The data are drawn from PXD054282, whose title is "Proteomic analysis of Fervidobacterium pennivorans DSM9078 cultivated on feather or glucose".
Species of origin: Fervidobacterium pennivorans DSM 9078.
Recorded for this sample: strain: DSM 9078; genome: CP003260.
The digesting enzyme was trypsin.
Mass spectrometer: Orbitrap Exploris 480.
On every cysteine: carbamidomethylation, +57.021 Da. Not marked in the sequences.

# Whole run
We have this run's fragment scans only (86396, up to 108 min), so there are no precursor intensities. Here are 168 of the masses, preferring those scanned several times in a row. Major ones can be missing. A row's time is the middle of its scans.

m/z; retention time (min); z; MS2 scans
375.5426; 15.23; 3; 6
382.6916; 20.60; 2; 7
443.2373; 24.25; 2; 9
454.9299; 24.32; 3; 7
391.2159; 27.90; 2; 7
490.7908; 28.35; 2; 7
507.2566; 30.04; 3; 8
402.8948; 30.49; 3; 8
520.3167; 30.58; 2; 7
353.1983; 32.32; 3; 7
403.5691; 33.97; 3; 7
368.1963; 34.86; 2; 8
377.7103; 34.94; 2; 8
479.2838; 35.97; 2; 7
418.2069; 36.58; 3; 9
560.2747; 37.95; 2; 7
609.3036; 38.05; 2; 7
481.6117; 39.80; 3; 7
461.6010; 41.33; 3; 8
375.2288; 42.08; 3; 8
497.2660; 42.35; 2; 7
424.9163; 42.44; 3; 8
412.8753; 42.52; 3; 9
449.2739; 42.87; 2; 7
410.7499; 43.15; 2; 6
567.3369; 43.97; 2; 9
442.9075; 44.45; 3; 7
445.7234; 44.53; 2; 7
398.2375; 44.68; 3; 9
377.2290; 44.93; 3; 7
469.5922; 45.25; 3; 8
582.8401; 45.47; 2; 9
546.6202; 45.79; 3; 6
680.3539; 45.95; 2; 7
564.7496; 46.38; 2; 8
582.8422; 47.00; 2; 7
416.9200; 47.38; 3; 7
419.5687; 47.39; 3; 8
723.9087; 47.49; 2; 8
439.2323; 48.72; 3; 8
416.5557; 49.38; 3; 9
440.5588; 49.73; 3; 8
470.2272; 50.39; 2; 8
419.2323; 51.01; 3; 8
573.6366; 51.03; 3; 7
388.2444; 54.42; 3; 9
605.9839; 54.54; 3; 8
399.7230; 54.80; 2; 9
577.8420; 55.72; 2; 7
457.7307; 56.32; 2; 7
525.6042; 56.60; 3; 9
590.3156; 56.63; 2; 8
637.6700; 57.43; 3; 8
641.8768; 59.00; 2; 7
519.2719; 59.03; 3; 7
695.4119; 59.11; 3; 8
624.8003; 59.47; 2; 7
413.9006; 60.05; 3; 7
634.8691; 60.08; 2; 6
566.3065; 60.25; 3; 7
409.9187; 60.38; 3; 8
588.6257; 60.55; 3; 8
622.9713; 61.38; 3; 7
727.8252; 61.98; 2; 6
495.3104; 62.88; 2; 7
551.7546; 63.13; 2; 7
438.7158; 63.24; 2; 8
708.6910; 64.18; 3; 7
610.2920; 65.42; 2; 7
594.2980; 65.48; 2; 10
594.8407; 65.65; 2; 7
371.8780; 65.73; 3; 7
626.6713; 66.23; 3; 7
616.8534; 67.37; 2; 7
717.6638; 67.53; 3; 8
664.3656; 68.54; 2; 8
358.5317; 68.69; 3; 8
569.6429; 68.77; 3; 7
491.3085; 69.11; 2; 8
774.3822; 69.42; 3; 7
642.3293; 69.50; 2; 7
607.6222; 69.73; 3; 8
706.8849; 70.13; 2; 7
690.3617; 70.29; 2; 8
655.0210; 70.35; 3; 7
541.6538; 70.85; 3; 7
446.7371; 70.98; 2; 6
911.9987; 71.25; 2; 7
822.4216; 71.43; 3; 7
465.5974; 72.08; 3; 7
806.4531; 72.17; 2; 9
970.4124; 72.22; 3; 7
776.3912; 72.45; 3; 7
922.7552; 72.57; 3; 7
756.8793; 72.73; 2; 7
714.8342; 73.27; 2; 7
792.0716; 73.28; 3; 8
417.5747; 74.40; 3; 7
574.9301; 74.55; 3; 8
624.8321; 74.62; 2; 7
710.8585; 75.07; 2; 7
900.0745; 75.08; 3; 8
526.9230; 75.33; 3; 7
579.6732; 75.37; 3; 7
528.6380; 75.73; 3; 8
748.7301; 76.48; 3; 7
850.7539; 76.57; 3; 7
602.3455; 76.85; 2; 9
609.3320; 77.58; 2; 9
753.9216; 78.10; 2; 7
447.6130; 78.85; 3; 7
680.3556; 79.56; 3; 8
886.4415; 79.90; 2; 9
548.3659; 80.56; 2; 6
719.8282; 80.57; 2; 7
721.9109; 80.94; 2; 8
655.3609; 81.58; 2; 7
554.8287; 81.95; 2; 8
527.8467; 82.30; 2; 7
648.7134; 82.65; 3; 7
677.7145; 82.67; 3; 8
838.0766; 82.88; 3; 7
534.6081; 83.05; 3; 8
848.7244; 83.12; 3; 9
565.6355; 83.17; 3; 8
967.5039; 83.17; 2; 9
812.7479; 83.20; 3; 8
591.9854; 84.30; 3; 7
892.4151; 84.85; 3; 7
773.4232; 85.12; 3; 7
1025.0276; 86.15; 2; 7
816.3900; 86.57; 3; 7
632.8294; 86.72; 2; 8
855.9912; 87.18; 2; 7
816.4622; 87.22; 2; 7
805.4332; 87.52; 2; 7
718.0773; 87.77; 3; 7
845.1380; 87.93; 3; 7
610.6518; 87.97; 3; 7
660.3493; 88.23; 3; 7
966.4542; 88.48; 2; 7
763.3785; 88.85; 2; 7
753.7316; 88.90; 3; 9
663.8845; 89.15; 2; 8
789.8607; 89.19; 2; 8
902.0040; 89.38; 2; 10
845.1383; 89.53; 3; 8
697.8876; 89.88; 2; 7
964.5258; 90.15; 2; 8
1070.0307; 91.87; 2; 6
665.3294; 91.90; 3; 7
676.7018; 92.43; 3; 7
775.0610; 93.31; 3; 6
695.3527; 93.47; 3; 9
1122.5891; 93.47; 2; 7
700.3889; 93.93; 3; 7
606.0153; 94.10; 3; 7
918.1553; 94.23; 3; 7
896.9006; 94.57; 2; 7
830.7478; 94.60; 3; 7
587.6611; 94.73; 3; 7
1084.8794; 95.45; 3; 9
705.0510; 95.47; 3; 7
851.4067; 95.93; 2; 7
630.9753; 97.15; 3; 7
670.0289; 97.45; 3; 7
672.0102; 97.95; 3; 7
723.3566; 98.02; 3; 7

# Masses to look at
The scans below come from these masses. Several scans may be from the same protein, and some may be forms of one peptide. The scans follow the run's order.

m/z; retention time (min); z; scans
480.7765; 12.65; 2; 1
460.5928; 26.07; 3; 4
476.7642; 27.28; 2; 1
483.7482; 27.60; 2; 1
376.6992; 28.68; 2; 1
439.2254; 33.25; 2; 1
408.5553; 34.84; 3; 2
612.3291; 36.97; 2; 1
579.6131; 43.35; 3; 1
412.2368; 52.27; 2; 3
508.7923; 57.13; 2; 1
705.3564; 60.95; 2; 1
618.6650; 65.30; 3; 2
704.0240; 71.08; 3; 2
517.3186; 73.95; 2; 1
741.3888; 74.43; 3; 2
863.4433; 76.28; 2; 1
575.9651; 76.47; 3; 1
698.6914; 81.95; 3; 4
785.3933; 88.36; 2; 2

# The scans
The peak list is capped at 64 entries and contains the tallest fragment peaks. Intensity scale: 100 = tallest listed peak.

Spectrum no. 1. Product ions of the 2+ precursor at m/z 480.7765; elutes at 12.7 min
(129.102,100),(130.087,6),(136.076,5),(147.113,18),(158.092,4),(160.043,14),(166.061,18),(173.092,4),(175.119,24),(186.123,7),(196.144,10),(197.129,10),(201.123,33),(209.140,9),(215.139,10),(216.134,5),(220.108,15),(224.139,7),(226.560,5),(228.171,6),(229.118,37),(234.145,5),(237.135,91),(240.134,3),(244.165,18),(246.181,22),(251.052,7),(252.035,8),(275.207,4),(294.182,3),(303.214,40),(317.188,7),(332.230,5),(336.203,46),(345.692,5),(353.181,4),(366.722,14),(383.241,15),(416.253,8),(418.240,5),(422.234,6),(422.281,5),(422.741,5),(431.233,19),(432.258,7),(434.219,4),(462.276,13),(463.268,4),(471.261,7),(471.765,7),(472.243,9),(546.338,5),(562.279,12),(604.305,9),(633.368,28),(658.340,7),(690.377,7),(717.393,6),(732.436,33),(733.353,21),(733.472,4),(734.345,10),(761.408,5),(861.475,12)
Top candidate: VEVSKDKR [0.99]
Assigned peaks: {"y1": 175.119, "y2": 303.214, "y3": 418.240, "y4": 546.338, "y5": 633.368, "y5²⁺": 317.188, "y6": 732.436, "y6²⁺": 366.722, "y7": 861.475, "b2": 229.118, "b6": 658.340, "y1-NH3": 158.092, "y7-H2O²⁺": 422.234, "a2": 201.123}

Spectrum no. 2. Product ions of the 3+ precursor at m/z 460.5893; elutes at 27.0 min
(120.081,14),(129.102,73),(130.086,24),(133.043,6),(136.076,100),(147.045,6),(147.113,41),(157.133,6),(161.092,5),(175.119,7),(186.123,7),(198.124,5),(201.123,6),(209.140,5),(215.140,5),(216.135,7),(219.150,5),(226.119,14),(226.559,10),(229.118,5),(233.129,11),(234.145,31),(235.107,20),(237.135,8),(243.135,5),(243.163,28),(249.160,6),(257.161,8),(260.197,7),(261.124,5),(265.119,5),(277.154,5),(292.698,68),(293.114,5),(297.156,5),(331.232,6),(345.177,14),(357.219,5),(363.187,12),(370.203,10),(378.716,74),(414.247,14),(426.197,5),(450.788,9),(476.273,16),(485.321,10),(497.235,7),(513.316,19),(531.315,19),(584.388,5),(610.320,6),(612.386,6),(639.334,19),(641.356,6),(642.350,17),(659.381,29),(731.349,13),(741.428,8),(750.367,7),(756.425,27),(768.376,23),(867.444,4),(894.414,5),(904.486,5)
Top candidate: RKEVVEYLESK [0.99]
Assigned peaks: {"y1": 147.113, "y2": 234.145, "y3": 363.187, "y4": 476.273, "y5": 639.334, "y6": 768.376, "y7": 867.444, "b3": 414.247, "b4": 513.316, "b4²⁺": 257.161, "b5": 612.386, "b6": 741.428, "b7": 904.486, "y1-H2O": 129.102, "y1-NH3": 130.086, "y2-H2O": 216.135, "y3-H2O": 345.177, "y6-H2O": 750.367, "a4": 485.321, "a5": 584.388, "immonium Y": 136.076}

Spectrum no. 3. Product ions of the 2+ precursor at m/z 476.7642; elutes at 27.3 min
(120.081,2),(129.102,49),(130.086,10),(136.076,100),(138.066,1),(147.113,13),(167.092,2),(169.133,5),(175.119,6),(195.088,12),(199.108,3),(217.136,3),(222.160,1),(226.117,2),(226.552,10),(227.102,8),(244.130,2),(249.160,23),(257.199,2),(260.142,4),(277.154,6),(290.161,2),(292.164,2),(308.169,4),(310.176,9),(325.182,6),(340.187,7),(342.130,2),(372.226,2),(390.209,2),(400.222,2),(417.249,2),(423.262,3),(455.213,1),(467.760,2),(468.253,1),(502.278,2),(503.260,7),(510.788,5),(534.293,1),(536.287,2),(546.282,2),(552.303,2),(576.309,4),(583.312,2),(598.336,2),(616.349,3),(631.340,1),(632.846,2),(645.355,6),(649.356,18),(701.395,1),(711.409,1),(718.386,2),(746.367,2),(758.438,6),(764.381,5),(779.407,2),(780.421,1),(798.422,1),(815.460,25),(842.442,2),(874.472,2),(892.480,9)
Top candidate: HGIVELER [0.99]
Assigned peaks: {"y1": 175.119, "y3": 417.249, "y4": 546.282, "y5": 645.355, "y6": 758.438, "y7": 815.460, "b2": 195.088, "b3": 308.169, "b5": 536.287, "b6": 649.356, "b6²⁺": 325.182, "y3-NH3": 400.222, "y7-NH3": 798.422, "b3-H2O": 290.161, "a2": 167.092, "precursor-H2O²⁺": 467.760, "precursor-NH3²⁺": 468.253}
Likely also present: YLMKKDPELYK (3+, m/z 476.59): y1 147.113, b2 277.154, y2 310.176, y3 423.262, y4 552.303, y6 764.381, b6 779.407, y7 892.480

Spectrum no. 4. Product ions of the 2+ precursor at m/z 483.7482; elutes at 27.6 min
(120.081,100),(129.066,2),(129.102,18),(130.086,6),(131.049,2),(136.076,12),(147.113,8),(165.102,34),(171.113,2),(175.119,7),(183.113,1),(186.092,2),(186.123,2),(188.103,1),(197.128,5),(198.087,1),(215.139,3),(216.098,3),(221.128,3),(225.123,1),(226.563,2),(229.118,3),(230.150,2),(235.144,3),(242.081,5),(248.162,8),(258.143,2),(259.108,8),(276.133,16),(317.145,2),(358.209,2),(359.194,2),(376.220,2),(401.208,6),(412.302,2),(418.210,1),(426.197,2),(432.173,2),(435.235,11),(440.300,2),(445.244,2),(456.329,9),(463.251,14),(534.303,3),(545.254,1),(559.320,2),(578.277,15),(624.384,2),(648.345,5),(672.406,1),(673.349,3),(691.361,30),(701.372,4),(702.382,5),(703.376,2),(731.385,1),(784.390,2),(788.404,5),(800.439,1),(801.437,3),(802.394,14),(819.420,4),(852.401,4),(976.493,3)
Top candidate: FQIDSQTK [0.99]
Assigned peaks: {"y1": 147.113, "y2": 248.162, "y3": 376.220, "y4": 463.251, "y5": 578.277, "y6": 691.361, "y7": 819.420, "b2": 276.133, "y1-H2O": 129.102, "y1-NH3": 130.086, "y2-H2O": 230.150, "y3-H2O": 358.209, "y3-NH3": 359.194, "y4-H2O": 445.244, "y6-H2O": 673.349, "y7-NH3": 802.394, "y7-H2O²⁺": 401.208, "b2-NH3": 259.108, "internal SQ-CO": 188.103, "internal SQ-H2O": 198.087, "internal SQ": 216.098, "internal ID": 229.118, "internal SQT": 317.145, "internal DSQT": 432.173, "immonium F": 120.081}

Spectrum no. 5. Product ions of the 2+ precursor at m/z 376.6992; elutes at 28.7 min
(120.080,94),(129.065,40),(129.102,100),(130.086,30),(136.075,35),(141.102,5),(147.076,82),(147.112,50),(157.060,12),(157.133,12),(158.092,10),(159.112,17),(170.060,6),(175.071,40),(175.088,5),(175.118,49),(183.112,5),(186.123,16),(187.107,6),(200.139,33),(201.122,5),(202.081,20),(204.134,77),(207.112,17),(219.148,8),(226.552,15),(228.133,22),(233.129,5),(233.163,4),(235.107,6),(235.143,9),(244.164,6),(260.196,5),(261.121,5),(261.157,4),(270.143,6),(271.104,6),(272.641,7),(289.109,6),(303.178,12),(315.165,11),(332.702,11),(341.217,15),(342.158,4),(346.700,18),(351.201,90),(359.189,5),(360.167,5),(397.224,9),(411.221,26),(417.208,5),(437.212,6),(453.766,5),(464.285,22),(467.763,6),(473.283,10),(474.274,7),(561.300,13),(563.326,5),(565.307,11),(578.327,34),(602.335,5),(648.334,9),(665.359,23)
Top candidate: SSNIFGK [0.99]
Assigned peaks: {"y1": 147.112, "y2": 204.134, "y3": 351.201, "y4": 464.285, "y5": 578.327, "y6": 665.359, "b2": 175.071, "b3": 289.109, "y1-H2O": 129.102, "y1-NH3": 130.086, "y2-H2O": 186.123, "y2-NH3": 187.107, "y5-NH3": 561.300, "y6-NH3": 648.334, "b2-H2O": 157.060, "b3-H2O": 271.104, "a2": 147.076, "a3": 261.121, "internal NI-CO": 200.139, "internal SN": 202.081, "internal NI": 228.133, "internal IF-CO": 233.163, "internal IF": 261.157, "internal SNI": 315.165, "immonium F": 120.080}

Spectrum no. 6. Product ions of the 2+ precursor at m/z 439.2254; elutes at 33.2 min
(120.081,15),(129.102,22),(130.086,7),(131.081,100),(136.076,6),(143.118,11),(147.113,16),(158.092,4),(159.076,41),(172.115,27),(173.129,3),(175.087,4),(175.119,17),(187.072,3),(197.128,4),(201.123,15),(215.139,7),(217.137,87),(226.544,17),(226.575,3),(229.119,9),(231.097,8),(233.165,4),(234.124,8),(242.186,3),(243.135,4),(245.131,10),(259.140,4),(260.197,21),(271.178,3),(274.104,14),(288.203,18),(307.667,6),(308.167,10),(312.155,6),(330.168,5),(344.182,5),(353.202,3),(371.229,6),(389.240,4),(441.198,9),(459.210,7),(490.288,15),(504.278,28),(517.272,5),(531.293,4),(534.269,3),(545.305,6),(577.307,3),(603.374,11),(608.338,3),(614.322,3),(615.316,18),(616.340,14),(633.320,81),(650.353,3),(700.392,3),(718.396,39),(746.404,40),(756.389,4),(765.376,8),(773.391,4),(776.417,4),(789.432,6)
Top candidate: MLESELR [0.90]
Assigned peaks: {"y1": 175.119, "y2": 288.203, "y4": 504.278, "y5": 633.320, "y6": 746.404, "b2": 245.131, "y1-NH3": 158.092, "y2-NH3": 271.178, "a2": 217.137, "internal LES-H2O": 312.155, "internal LES": 330.168, "internal LESE": 459.210}
Likely also present: SADLTELK (2+, m/z 438.74): y1 147.113, b2 159.076, y2 260.197, b3 274.104, y3 389.240, y4 490.288, y5 603.374, y6 718.396, y7 789.432

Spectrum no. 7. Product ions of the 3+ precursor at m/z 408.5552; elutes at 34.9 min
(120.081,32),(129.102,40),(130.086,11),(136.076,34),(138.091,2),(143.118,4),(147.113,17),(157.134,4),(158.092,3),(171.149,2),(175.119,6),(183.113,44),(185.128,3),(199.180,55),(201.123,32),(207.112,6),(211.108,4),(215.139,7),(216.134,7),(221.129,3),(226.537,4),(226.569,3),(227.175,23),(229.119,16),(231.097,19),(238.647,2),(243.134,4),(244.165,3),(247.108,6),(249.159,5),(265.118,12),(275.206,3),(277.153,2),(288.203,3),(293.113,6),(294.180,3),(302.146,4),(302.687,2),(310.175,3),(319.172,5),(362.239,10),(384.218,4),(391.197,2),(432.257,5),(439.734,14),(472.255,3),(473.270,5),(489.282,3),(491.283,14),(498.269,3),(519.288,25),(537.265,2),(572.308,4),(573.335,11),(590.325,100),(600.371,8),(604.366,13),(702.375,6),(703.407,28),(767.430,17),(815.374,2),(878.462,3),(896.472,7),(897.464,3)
Top candidate: EVVEYLESKK [0.99]
Assigned peaks: {"y1": 147.113, "y2": 275.206, "y3": 362.239, "y4": 491.283, "y5": 604.366, "y5²⁺": 302.687, "y6": 767.430, "y6²⁺": 384.218, "y7": 896.472, "y8²⁺": 498.269, "b2": 229.119, "y1-H2O": 129.102, "y1-NH3": 130.086, "y4-H2O": 473.270, "y7-H2O": 878.462, "y7-H2O²⁺": 439.734, "b2-H2O": 211.108, "b3-H2O": 310.175, "a2": 201.123, "immonium Y": 136.076}

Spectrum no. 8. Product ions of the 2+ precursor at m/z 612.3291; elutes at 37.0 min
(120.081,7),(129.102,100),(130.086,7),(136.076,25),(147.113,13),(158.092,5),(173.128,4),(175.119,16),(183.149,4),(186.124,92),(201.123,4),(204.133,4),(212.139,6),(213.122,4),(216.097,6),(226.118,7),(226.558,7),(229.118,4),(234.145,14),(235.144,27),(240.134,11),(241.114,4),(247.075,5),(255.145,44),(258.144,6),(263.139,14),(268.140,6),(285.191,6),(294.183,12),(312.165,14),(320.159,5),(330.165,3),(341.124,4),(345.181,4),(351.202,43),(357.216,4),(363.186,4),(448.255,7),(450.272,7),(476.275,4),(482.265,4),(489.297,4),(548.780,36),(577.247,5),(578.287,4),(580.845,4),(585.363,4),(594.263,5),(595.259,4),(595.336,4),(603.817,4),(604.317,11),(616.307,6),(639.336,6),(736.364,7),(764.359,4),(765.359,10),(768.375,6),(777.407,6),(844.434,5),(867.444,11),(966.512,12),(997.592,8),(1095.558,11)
Relative to scan 2, this peptide measures about 156.10 Da lighter. Shared peaks include scan 2's y1, y2, y3, y4, y5, y6 and y7. Moved by the same mass: scan 2's b3 to 258.144 (b2 here), b4 to 357.216 (b3 here).
Top candidate: KEVVEYLESK [0.99]
Assigned peaks: {"y1": 147.113, "y2": 234.145, "y3": 363.186, "y4": 476.275, "y5": 639.336, "y6": 768.375, "y7": 867.444, "y8": 966.512, "y9": 1095.558, "b2": 258.144, "b3": 357.216, "y1-H2O": 129.102, "y1-NH3": 130.086, "y3-H2O": 345.181, "b2-H2O": 240.134, "b2-NH3": 241.114, "b7-NH3": 844.434, "precursor-NH3²⁺": 603.817, "internal LES": 330.165, "immonium Y": 136.076}

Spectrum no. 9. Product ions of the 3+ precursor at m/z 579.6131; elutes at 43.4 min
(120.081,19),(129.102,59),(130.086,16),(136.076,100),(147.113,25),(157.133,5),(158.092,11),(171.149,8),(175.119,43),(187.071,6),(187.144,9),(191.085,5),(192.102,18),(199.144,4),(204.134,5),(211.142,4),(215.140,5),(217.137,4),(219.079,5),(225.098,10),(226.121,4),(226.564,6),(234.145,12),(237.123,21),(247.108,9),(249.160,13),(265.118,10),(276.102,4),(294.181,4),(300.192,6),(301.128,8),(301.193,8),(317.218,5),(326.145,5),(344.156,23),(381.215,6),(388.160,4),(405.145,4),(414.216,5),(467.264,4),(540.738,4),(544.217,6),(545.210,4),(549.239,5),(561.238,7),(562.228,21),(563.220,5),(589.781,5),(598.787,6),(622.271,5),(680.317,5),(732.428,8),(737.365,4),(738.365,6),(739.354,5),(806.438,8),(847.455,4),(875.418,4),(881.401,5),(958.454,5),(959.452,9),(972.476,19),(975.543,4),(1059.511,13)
Top candidate: YTLYHSPHDEIFSK [0.99]
Assigned peaks: {"y1": 147.113, "y2": 234.145, "y3": 381.215, "y6": 738.365, "y7": 875.418, "y8": 972.476, "y9": 1059.511, "y10²⁺": 598.787, "y11²⁺": 680.317, "b2": 265.118, "b10²⁺": 622.271, "y1-H2O": 129.102, "y1-NH3": 130.086, "y10-H2O²⁺": 589.781, "b2-H2O": 247.108, "a2": 237.123, "internal TL-CO": 187.144, "internal TL": 215.140, "internal HS": 225.098, "internal YH": 301.128, "internal YHS": 388.160, "internal LYH": 414.216, "immonium F": 120.081, "immonium Y": 136.076}

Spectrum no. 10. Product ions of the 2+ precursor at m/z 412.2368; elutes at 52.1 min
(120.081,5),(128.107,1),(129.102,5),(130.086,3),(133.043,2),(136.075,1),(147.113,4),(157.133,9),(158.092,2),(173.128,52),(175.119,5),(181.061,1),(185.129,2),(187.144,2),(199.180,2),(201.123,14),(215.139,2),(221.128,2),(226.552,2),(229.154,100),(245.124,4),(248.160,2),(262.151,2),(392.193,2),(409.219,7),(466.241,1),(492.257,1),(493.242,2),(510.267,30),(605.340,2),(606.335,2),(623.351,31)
Top candidate: SLITFSR [0.99]
Assigned peaks: {"y1": 175.119, "y2": 262.151, "y3": 409.219, "y4": 510.267, "y5": 623.351, "b2": 201.123, "y1-NH3": 158.092, "y2-NH3": 245.124, "y3-NH3": 392.193, "y4-H2O": 492.257, "y4-NH3": 493.242, "y5-H2O": 605.340, "a2": 173.128, "internal IT-CO": 187.144, "internal IT": 215.139, "immonium F": 120.081}

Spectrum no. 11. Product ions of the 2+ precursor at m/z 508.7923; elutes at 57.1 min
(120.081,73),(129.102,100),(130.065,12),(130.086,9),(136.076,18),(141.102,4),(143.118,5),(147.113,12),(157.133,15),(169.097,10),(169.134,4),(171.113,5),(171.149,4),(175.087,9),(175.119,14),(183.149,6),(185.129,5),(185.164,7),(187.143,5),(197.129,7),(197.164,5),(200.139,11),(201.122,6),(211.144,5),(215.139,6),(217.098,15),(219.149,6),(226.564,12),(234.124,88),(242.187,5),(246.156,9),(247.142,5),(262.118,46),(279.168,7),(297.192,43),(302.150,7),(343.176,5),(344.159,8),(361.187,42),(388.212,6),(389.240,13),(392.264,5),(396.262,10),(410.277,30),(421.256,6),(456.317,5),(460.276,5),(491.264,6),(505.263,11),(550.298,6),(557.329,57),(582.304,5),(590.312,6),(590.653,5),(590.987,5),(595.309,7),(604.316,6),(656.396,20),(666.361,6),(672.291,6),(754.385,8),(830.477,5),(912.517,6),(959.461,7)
Top candidate: NFVVPAKIE [0.99]
Assigned peaks: {"y3": 389.240, "y4": 460.276, "y5": 557.329, "y5²⁺": 279.168, "y6": 656.396, "b2": 262.118, "b3": 361.187, "b3-H2O": 343.176, "b3-NH3": 344.159, "a2": 234.124, "internal PA-CO": 141.102, "internal PA": 169.097, "internal VP-CO": 169.134, "internal VP": 197.129, "internal AK": 200.139, "internal FV-CO": 219.149, "internal KI": 242.187, "internal FV": 247.142, "internal PAK": 297.192, "internal VPAK": 396.262, "internal PAKI": 410.277, "immonium F": 120.081}

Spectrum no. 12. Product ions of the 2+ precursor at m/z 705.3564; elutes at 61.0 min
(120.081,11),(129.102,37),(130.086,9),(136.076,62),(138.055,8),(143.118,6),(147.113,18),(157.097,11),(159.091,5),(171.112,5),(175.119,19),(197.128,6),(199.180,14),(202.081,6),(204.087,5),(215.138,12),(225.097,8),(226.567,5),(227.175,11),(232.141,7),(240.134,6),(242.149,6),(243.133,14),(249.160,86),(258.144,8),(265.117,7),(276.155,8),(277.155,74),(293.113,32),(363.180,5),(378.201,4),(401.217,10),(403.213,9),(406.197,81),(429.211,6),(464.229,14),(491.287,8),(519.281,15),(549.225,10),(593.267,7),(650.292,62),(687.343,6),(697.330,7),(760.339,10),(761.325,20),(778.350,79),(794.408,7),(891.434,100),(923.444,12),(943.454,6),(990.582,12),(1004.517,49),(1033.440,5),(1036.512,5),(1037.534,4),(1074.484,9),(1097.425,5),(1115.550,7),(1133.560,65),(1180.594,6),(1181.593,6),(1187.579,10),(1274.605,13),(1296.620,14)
Top candidate: IYEIIQGETMGR [0.99]
Assigned peaks: {"y1": 175.119, "y2": 232.141, "y3": 363.180, "y4": 464.229, "y5": 593.267, "y6": 650.292, "y7": 778.350, "y8": 891.434, "y9": 1004.517, "y10": 1133.560, "y11": 1296.620, "b2": 277.155, "b3": 406.197, "b4": 519.281, "y7-H2O": 760.339, "y7-NH3": 761.325, "y10-H2O": 1115.550, "a2": 249.160, "a3": 378.201, "a4": 491.287, "internal II-CO": 199.180, "internal EI-CO": 215.138, "internal II": 227.175, "internal IQ": 242.149, "internal EI": 243.133, "internal YE-CO": 265.117, "internal YE": 293.113, "immonium Y": 136.076}
Likely also present: HSLMTFEEYVR (2+, m/z 706.34): b2 225.097, y7 943.454, y8 1074.484, y9 1187.579, y10 1274.605

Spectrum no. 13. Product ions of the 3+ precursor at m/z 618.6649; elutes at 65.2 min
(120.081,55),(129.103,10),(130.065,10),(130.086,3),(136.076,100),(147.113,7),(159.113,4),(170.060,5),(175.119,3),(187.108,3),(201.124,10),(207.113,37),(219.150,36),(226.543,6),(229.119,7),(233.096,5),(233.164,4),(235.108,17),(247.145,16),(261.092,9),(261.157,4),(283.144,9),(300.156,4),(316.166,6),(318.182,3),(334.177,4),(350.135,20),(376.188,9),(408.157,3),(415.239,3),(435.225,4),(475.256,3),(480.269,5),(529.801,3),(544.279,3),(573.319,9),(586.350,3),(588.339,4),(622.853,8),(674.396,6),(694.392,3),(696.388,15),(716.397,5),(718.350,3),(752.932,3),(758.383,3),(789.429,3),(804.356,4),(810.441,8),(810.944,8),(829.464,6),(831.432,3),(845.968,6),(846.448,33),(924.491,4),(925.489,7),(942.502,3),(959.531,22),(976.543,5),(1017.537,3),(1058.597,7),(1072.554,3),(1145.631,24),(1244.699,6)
Top candidate: YADIFVSVLGDENKRK [0.99]
Assigned peaks: {"y1": 147.113, "y5": 674.396, "y6": 789.429, "y7": 846.448, "y8": 959.531, "y8²⁺": 480.269, "y9": 1058.597, "y9²⁺": 529.801, "y10": 1145.631, "y10²⁺": 573.319, "y11": 1244.699, "y11²⁺": 622.853, "y12²⁺": 696.388, "y13²⁺": 752.932, "y14²⁺": 810.441, "y15²⁺": 845.968, "b2": 235.108, "b3": 350.135, "y1-H2O": 129.103, "y1-NH3": 130.086, "y8-NH3": 942.502, "a2": 207.113, "internal VS-CO": 159.113, "internal VS": 187.108, "internal DI-CO": 201.124, "internal FV-CO": 219.150, "internal DI": 229.119, "internal FV": 247.145, "internal ADI": 300.156, "internal FVS-H2O": 316.166, "internal FVS": 334.177, "internal DIF": 376.188, "internal DIFV": 475.256, "immonium F": 120.081, "immonium Y": 136.076, "y14²⁺ iso1": 810.944}

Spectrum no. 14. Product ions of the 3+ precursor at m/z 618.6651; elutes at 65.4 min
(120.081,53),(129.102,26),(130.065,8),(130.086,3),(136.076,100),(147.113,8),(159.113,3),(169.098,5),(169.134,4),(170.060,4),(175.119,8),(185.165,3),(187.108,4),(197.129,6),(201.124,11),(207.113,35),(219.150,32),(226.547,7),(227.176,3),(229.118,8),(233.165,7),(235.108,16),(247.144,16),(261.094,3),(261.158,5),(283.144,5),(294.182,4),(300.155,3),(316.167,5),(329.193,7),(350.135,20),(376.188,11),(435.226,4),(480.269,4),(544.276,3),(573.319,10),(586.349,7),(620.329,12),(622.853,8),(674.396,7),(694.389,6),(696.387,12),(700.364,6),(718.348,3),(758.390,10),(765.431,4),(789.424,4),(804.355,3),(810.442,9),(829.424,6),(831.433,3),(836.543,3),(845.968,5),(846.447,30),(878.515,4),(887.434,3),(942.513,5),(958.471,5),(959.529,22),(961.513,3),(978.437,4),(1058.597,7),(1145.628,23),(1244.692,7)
The same precursor as scan 13 and at about the same time. The peaks in common include that scan's y9, y10, y10²⁺, y11, y11²⁺, y12²⁺, y14²⁺ and y15²⁺.
Top candidate: YADIFVSVLGDENKRK [0.99]
Assigned peaks: {"y1": 147.113, "y5": 674.396, "y6": 789.424, "y7": 846.447, "y8": 959.529, "y8²⁺": 480.269, "y9": 1058.597, "y10": 1145.628, "y10²⁺": 573.319, "y11": 1244.692, "y11²⁺": 622.853, "y12²⁺": 696.387, "y14²⁺": 810.442, "y15²⁺": 845.968, "b2": 235.108, "b3": 350.135, "y1-H2O": 129.102, "y1-NH3": 130.086, "y7-NH3": 829.424, "a2": 207.113, "internal VS-CO": 159.113, "internal VS-H2O": 169.098, "internal VS": 187.108, "internal DI-CO": 201.124, "internal FV-CO": 219.150, "internal DI": 229.118, "internal FV": 247.144, "internal ADI": 300.155, "internal DIF": 376.188, "immonium F": 120.081, "immonium Y": 136.076}

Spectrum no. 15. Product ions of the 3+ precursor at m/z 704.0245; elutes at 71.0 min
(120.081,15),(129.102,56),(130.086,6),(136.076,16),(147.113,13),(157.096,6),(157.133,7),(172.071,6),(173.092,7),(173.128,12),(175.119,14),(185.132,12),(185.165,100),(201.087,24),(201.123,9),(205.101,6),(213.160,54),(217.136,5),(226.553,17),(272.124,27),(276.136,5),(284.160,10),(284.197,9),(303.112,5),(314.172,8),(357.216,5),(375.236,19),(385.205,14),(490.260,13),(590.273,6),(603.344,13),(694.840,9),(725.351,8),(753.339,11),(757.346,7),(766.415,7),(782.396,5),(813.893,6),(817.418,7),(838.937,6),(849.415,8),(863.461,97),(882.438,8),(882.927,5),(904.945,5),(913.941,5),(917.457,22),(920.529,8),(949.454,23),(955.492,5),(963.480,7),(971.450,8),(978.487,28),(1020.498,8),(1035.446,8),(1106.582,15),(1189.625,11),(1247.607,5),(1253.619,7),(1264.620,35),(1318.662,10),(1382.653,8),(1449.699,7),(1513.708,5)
Top candidate: VLAEALMEM(ox)KDPYIDTVR [0.95]
Assigned peaks: {"y1": 175.119, "y3": 375.236, "y4": 490.260, "y5": 603.344, "y6": 766.415, "y7": 863.461, "y8": 978.487, "y9": 1106.582, "y10": 1253.619, "y11": 1382.653, "y12": 1513.708, "y12²⁺": 757.346, "y13²⁺": 813.893, "y14²⁺": 849.415, "y15²⁺": 913.941, "y16²⁺": 949.454, "b2": 213.160, "b3": 284.197, "b11": 1247.607, "y10-CH4SO": 1189.625, "y11-CH4SO": 1318.662, "y12-CH4SO": 1449.699, "y12-CH4SO²⁺": 725.351, "y14-CH4SO²⁺": 817.418, "y16-CH4SO²⁺": 917.457, "a2": 185.165, "internal AE-CO": 173.092, "internal TV-CO": 173.128, "internal AE": 201.087, "internal TV": 201.123, "internal AEA": 272.124, "internal M(ox)K": 276.136, "internal LAE": 314.172, "internal LAEA": 385.205, "immonium Y": 136.076}

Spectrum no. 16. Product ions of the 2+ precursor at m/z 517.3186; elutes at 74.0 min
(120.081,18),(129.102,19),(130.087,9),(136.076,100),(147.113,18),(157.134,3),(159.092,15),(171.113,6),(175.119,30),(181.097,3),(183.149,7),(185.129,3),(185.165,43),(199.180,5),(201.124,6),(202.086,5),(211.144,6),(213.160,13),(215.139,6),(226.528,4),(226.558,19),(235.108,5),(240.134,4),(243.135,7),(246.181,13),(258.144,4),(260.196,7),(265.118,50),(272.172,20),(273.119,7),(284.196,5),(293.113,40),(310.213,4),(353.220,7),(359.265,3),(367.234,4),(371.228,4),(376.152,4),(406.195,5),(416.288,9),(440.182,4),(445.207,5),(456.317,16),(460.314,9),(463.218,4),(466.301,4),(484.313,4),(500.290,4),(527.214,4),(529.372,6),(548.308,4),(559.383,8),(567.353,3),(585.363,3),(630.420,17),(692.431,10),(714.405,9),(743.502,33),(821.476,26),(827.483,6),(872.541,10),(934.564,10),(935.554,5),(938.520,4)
Top candidate: VLEYLGLVK [0.99]
Assigned peaks: {"y1": 147.113, "y2": 246.181, "y3": 359.265, "y4": 416.288, "y5": 529.372, "y6": 692.431, "y7": 821.476, "y8": 934.564, "b2": 213.160, "y1-H2O": 129.102, "y1-NH3": 130.087, "a2": 185.165, "internal LGL": 284.196, "internal LEY": 406.195, "internal EYLG": 463.218, "immonium Y": 136.076}

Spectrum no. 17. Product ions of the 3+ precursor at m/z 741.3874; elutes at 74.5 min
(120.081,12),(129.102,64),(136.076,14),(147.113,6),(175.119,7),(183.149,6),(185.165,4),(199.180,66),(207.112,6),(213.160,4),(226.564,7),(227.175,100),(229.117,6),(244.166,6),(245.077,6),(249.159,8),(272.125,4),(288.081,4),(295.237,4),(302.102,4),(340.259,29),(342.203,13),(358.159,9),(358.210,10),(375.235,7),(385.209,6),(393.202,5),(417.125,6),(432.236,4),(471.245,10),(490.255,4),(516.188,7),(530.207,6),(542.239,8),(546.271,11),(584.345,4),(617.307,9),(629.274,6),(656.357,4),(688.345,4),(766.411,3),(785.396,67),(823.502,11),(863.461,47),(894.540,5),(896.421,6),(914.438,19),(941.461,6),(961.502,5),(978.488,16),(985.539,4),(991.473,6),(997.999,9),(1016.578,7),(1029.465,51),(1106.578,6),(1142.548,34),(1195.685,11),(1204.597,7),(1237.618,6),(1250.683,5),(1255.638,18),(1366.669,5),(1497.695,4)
Compared with scan 15, the neutral mass is about 112.09 Da heavier. Shared peaks include that scan's y1, y3, y4, y6, y7, y8 and y9.
Top candidate: KVLAEALMEMKDPYIDTVR [0.99]
Assigned peaks: {"y1": 175.119, "y3": 375.235, "y4": 490.255, "y6": 766.411, "y7": 863.461, "y7²⁺": 432.236, "y8": 978.488, "y9": 1106.578, "y10": 1237.618, "y11": 1366.669, "y12": 1497.695, "y16²⁺": 941.461, "y17²⁺": 997.999, "b9": 985.539, "y3-NH3": 358.210, "immonium Y": 136.076}
Likely also present: LLLLDEPAAGMNPK (2+, m/z 741.41): y1 147.113, b2 227.175, y2 244.166, b3 340.259, y5 546.271, y6 617.307, y7 688.345, y8 785.396, y9 914.438, y10 1029.465, y11 1142.548, y12 1255.638

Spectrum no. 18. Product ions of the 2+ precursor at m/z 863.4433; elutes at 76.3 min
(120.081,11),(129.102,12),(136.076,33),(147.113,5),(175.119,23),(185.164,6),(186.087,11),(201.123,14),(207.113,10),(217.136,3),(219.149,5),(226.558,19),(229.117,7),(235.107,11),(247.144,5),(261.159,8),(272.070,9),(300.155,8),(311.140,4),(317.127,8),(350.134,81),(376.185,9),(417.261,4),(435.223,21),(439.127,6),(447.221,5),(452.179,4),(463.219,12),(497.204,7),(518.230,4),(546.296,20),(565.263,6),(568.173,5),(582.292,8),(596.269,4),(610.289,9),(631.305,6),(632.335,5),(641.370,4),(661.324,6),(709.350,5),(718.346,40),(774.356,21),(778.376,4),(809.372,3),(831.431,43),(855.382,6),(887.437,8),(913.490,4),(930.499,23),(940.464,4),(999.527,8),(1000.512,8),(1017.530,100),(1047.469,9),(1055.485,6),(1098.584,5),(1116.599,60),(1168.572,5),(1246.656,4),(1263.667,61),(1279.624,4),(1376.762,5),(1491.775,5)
Against scan 13, this peptide measures about 128.10 Da lighter. The peaks in common include scan 13's b2 and b3. Shifted by that mass: that scan's y5 to 546.296 (y4 here), y6 to 661.324 (y5 here), y7 to 718.346 (y6 here), y8 to 831.431 (y7 here), y9 to 930.499 (y8 here).
Top candidate: YADIFVSVLGDENKR [0.99]
Assigned peaks: {"y1": 175.119, "y4": 546.296, "y5": 661.324, "y6": 718.346, "y7": 831.431, "y8": 930.499, "y9": 1017.530, "y10": 1116.599, "y11": 1263.667, "y11²⁺": 632.335, "y12": 1376.762, "y13": 1491.775, "b2": 235.107, "b3": 350.134, "b4": 463.219, "b5": 610.289, "b6": 709.350, "y9-H2O": 999.527, "y9-NH3": 1000.512, "y10-H2O": 1098.584, "b7-H2O": 778.376, "a2": 207.113, "a4": 435.223, "a5": 582.292, "internal DI-CO": 201.123, "internal FV-CO": 219.149, "internal DI": 229.117, "internal FV": 247.144, "internal IF": 261.159, "internal ADI": 300.155, "internal DIF": 376.185, "internal ADIF": 447.221, "immonium F": 120.081, "immonium Y": 136.076}

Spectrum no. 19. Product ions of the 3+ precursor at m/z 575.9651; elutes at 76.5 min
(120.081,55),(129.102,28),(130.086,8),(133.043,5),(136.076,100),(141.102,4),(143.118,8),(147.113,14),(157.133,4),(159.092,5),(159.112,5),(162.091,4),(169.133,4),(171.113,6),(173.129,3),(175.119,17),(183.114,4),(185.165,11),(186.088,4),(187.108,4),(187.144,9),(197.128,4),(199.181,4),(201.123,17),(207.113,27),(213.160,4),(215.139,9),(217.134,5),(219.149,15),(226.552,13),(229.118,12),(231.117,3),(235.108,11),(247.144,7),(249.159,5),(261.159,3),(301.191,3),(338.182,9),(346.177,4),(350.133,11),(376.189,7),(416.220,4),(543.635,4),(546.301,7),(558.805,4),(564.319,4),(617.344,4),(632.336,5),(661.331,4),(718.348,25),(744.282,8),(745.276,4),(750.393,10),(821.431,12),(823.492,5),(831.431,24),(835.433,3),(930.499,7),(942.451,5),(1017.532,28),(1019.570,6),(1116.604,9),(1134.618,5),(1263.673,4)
The same neutral mass as scan 18, at another charge and at about the same time. Recurring here: that scan's y5, y6, y7, y8, y9, y10, y11 and y11²⁺.
Top candidate: YADIFVSVLGDENKR [0.99]
Assigned peaks: {"y1": 175.119, "y4": 546.301, "y5": 661.331, "y6": 718.348, "y7": 831.431, "y7²⁺": 416.220, "y8": 930.499, "y9": 1017.532, "y10": 1116.604, "y10²⁺": 558.805, "y11": 1263.673, "y11²⁺": 632.336, "b2": 235.108, "b3": 350.133, "a2": 207.113, "internal LG-CO": 143.118, "internal VS-CO": 159.112, "internal LG": 171.113, "internal VL-CO": 185.165, "internal VS": 187.108, "internal DI-CO": 201.123, "internal VL": 213.160, "internal FV-CO": 219.149, "internal DI": 229.118, "internal FV": 247.144, "internal IF": 261.159, "internal DIF": 376.189, "immonium F": 120.081, "immonium Y": 136.076}

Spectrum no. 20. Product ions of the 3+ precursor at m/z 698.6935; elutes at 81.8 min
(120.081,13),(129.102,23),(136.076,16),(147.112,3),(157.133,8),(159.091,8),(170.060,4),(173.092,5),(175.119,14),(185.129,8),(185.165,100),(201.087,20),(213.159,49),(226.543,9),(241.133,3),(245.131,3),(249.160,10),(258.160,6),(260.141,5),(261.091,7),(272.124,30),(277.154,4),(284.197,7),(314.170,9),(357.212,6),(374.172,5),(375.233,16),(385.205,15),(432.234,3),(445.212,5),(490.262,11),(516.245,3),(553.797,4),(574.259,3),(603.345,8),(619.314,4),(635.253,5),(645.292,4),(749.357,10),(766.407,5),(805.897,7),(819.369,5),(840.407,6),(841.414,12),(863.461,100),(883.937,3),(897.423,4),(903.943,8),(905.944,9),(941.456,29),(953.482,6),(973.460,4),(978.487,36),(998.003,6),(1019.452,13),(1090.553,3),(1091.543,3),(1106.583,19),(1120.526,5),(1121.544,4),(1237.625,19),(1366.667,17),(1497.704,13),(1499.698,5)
Relative to scan 15, the neutral mass is about 15.99 Da lighter. Recurring here: scan 15's y1, y3, y4, y5, y6, y7, y8 and y9. Moved by the same mass, divided by the ion's charge: scan 15's y10 to 1237.625, y11 to 1366.667, y12 to 1497.704, y12²⁺ to 749.357, y13²⁺ to 805.897.
Top candidate: VLAEALMEMKDPYIDTVR [0.99]
Assigned peaks: {"y1": 175.119, "y3": 375.233, "y4": 490.262, "y5": 603.345, "y6": 766.407, "y7": 863.461, "y7²⁺": 432.234, "y8": 978.487, "y9": 1106.583, "y9²⁺": 553.797, "y10": 1237.625, "y10²⁺": 619.314, "y11": 1366.667, "y12": 1497.704, "y12²⁺": 749.357, "y13²⁺": 805.897, "y14²⁺": 841.414, "y15²⁺": 905.944, "y16²⁺": 941.456, "y17²⁺": 998.003, "b2": 213.159, "b3": 284.197, "y15-NH3²⁺": 897.423, "a2": 185.165, "internal LA-CO": 157.133, "internal AE-CO": 173.092, "internal LA": 185.129, "internal AE": 201.087, "internal LM": 245.131, "internal YI-CO": 249.160, "internal MK": 260.141, "internal ME": 261.091, "internal AEA": 272.124, "internal YI": 277.154, "internal LAE": 314.170, "internal LME": 374.172, "internal LAEA": 385.205, "internal EALM": 445.212, "immonium Y": 136.076}

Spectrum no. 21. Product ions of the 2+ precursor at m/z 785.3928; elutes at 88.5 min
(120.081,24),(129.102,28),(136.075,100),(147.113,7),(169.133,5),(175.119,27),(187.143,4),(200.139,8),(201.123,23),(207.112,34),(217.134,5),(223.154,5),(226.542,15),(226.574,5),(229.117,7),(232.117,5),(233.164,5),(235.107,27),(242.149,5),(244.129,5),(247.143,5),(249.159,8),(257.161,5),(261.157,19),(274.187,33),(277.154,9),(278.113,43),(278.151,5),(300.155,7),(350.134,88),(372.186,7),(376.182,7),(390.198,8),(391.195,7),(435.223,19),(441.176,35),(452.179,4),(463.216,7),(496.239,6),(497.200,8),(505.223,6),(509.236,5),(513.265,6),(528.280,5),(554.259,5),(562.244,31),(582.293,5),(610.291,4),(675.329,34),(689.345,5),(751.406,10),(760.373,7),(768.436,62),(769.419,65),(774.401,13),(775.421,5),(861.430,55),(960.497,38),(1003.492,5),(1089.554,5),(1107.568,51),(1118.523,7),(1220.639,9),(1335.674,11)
Relative to scan 18, the neutral mass is about 156.10 Da lighter. Recurring here: scan 18's b2, b3, b4 and b5. Shifted by that mass: scan 18's y4 to 390.198 (y3 here), y5 to 505.223 (y4 here), y6 to 562.244 (y5 here), y7 to 675.329 (y6 here), y8 to 774.401 (y7 here).
Top candidate: YADIFVSVLGDENK [0.99]
Assigned peaks: {"y1": 147.113, "y2": 261.157, "y3": 390.198, "y4": 505.223, "y5": 562.244, "y6": 675.329, "y7": 774.401, "y8": 861.430, "y9": 960.497, "y10": 1107.568, "y11": 1220.639, "y12": 1335.674, "b2": 235.107, "b3": 350.134, "b4": 463.216, "b5": 610.291, "y1-H2O": 129.102, "y2-NH3": 244.129, "y3-H2O": 372.186, "y10-H2O": 1089.554, "a2": 207.112, "a4": 435.223, "a5": 582.293, "internal DI-CO": 201.123, "internal DI": 229.117, "internal FV": 247.143, "internal ADI": 300.155, "immonium F": 120.081, "immonium Y": 136.075}

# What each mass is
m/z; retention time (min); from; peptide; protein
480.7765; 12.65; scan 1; VEVSKDKR; rbfA
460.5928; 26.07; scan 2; RKEVVEYLESK; rbfA
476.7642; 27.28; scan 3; HGIVELER; Phenazine biosynthesis protein PhzF family (H9UA65)
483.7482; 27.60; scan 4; FQIDSQTK; CRISPR-associated endoribonuclease (H9UDM2)
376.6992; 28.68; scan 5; SSNIFGK; Phenazine biosynthesis protein PhzF family (H9UA65)
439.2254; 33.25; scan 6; MLESELR; rbfA
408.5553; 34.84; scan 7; EVVEYLESKK; rbfA
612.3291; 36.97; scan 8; KEVVEYLESK; rbfA
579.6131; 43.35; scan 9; YTLYHSPHDEIFSK; CRISPR-associated endoribonuclease (H9UDM2)
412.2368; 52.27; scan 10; SLITFSR; rbfA
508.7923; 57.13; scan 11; NFVVPAKIE; CRISPR-associated endoribonuclease (H9UDM2)
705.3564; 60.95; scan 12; IYEIIQGETMGR; Phenazine biosynthesis protein PhzF family (H9UA65)
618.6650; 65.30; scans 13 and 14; YADIFVSVLGDENKRK; rbfA
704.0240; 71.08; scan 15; VLAEALMEM(ox)KDPYIDTVR; rbfA
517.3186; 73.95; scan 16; VLEYLGLVK; Phenazine biosynthesis protein PhzF family (H9UA65)
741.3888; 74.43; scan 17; KVLAEALMEMKDPYIDTVR; rbfA
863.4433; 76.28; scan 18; YADIFVSVLGDENKR; rbfA
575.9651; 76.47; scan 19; YADIFVSVLGDENKR; rbfA
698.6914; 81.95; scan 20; VLAEALMEMKDPYIDTVR; rbfA
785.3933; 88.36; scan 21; YADIFVSVLGDENK; rbfA

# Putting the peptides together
- Scans 1, 2, 6, 7, 8, 10, 13, 14, 15, 17, 18, 19, 20 and 21: 11 peptides of Ribosome-binding factor A (rbfA, H9UA09). These scans cover residues 9-75 of its 125 residues.
- Scans 3, 5, 12 and 16: 4 peptides of Phenazine biosynthesis protein PhzF family (Ferpe_0262, H9UA65). These scans cover residues 82-90 and 239-265 of its 292 residues.
- Scans 4, 9 and 11: 3 peptides of CRISPR-associated endoribonuclease (Ferpe_1548, H9UDM2). These scans cover residues 63-70, 108-116 and 147-160 of its 246 residues.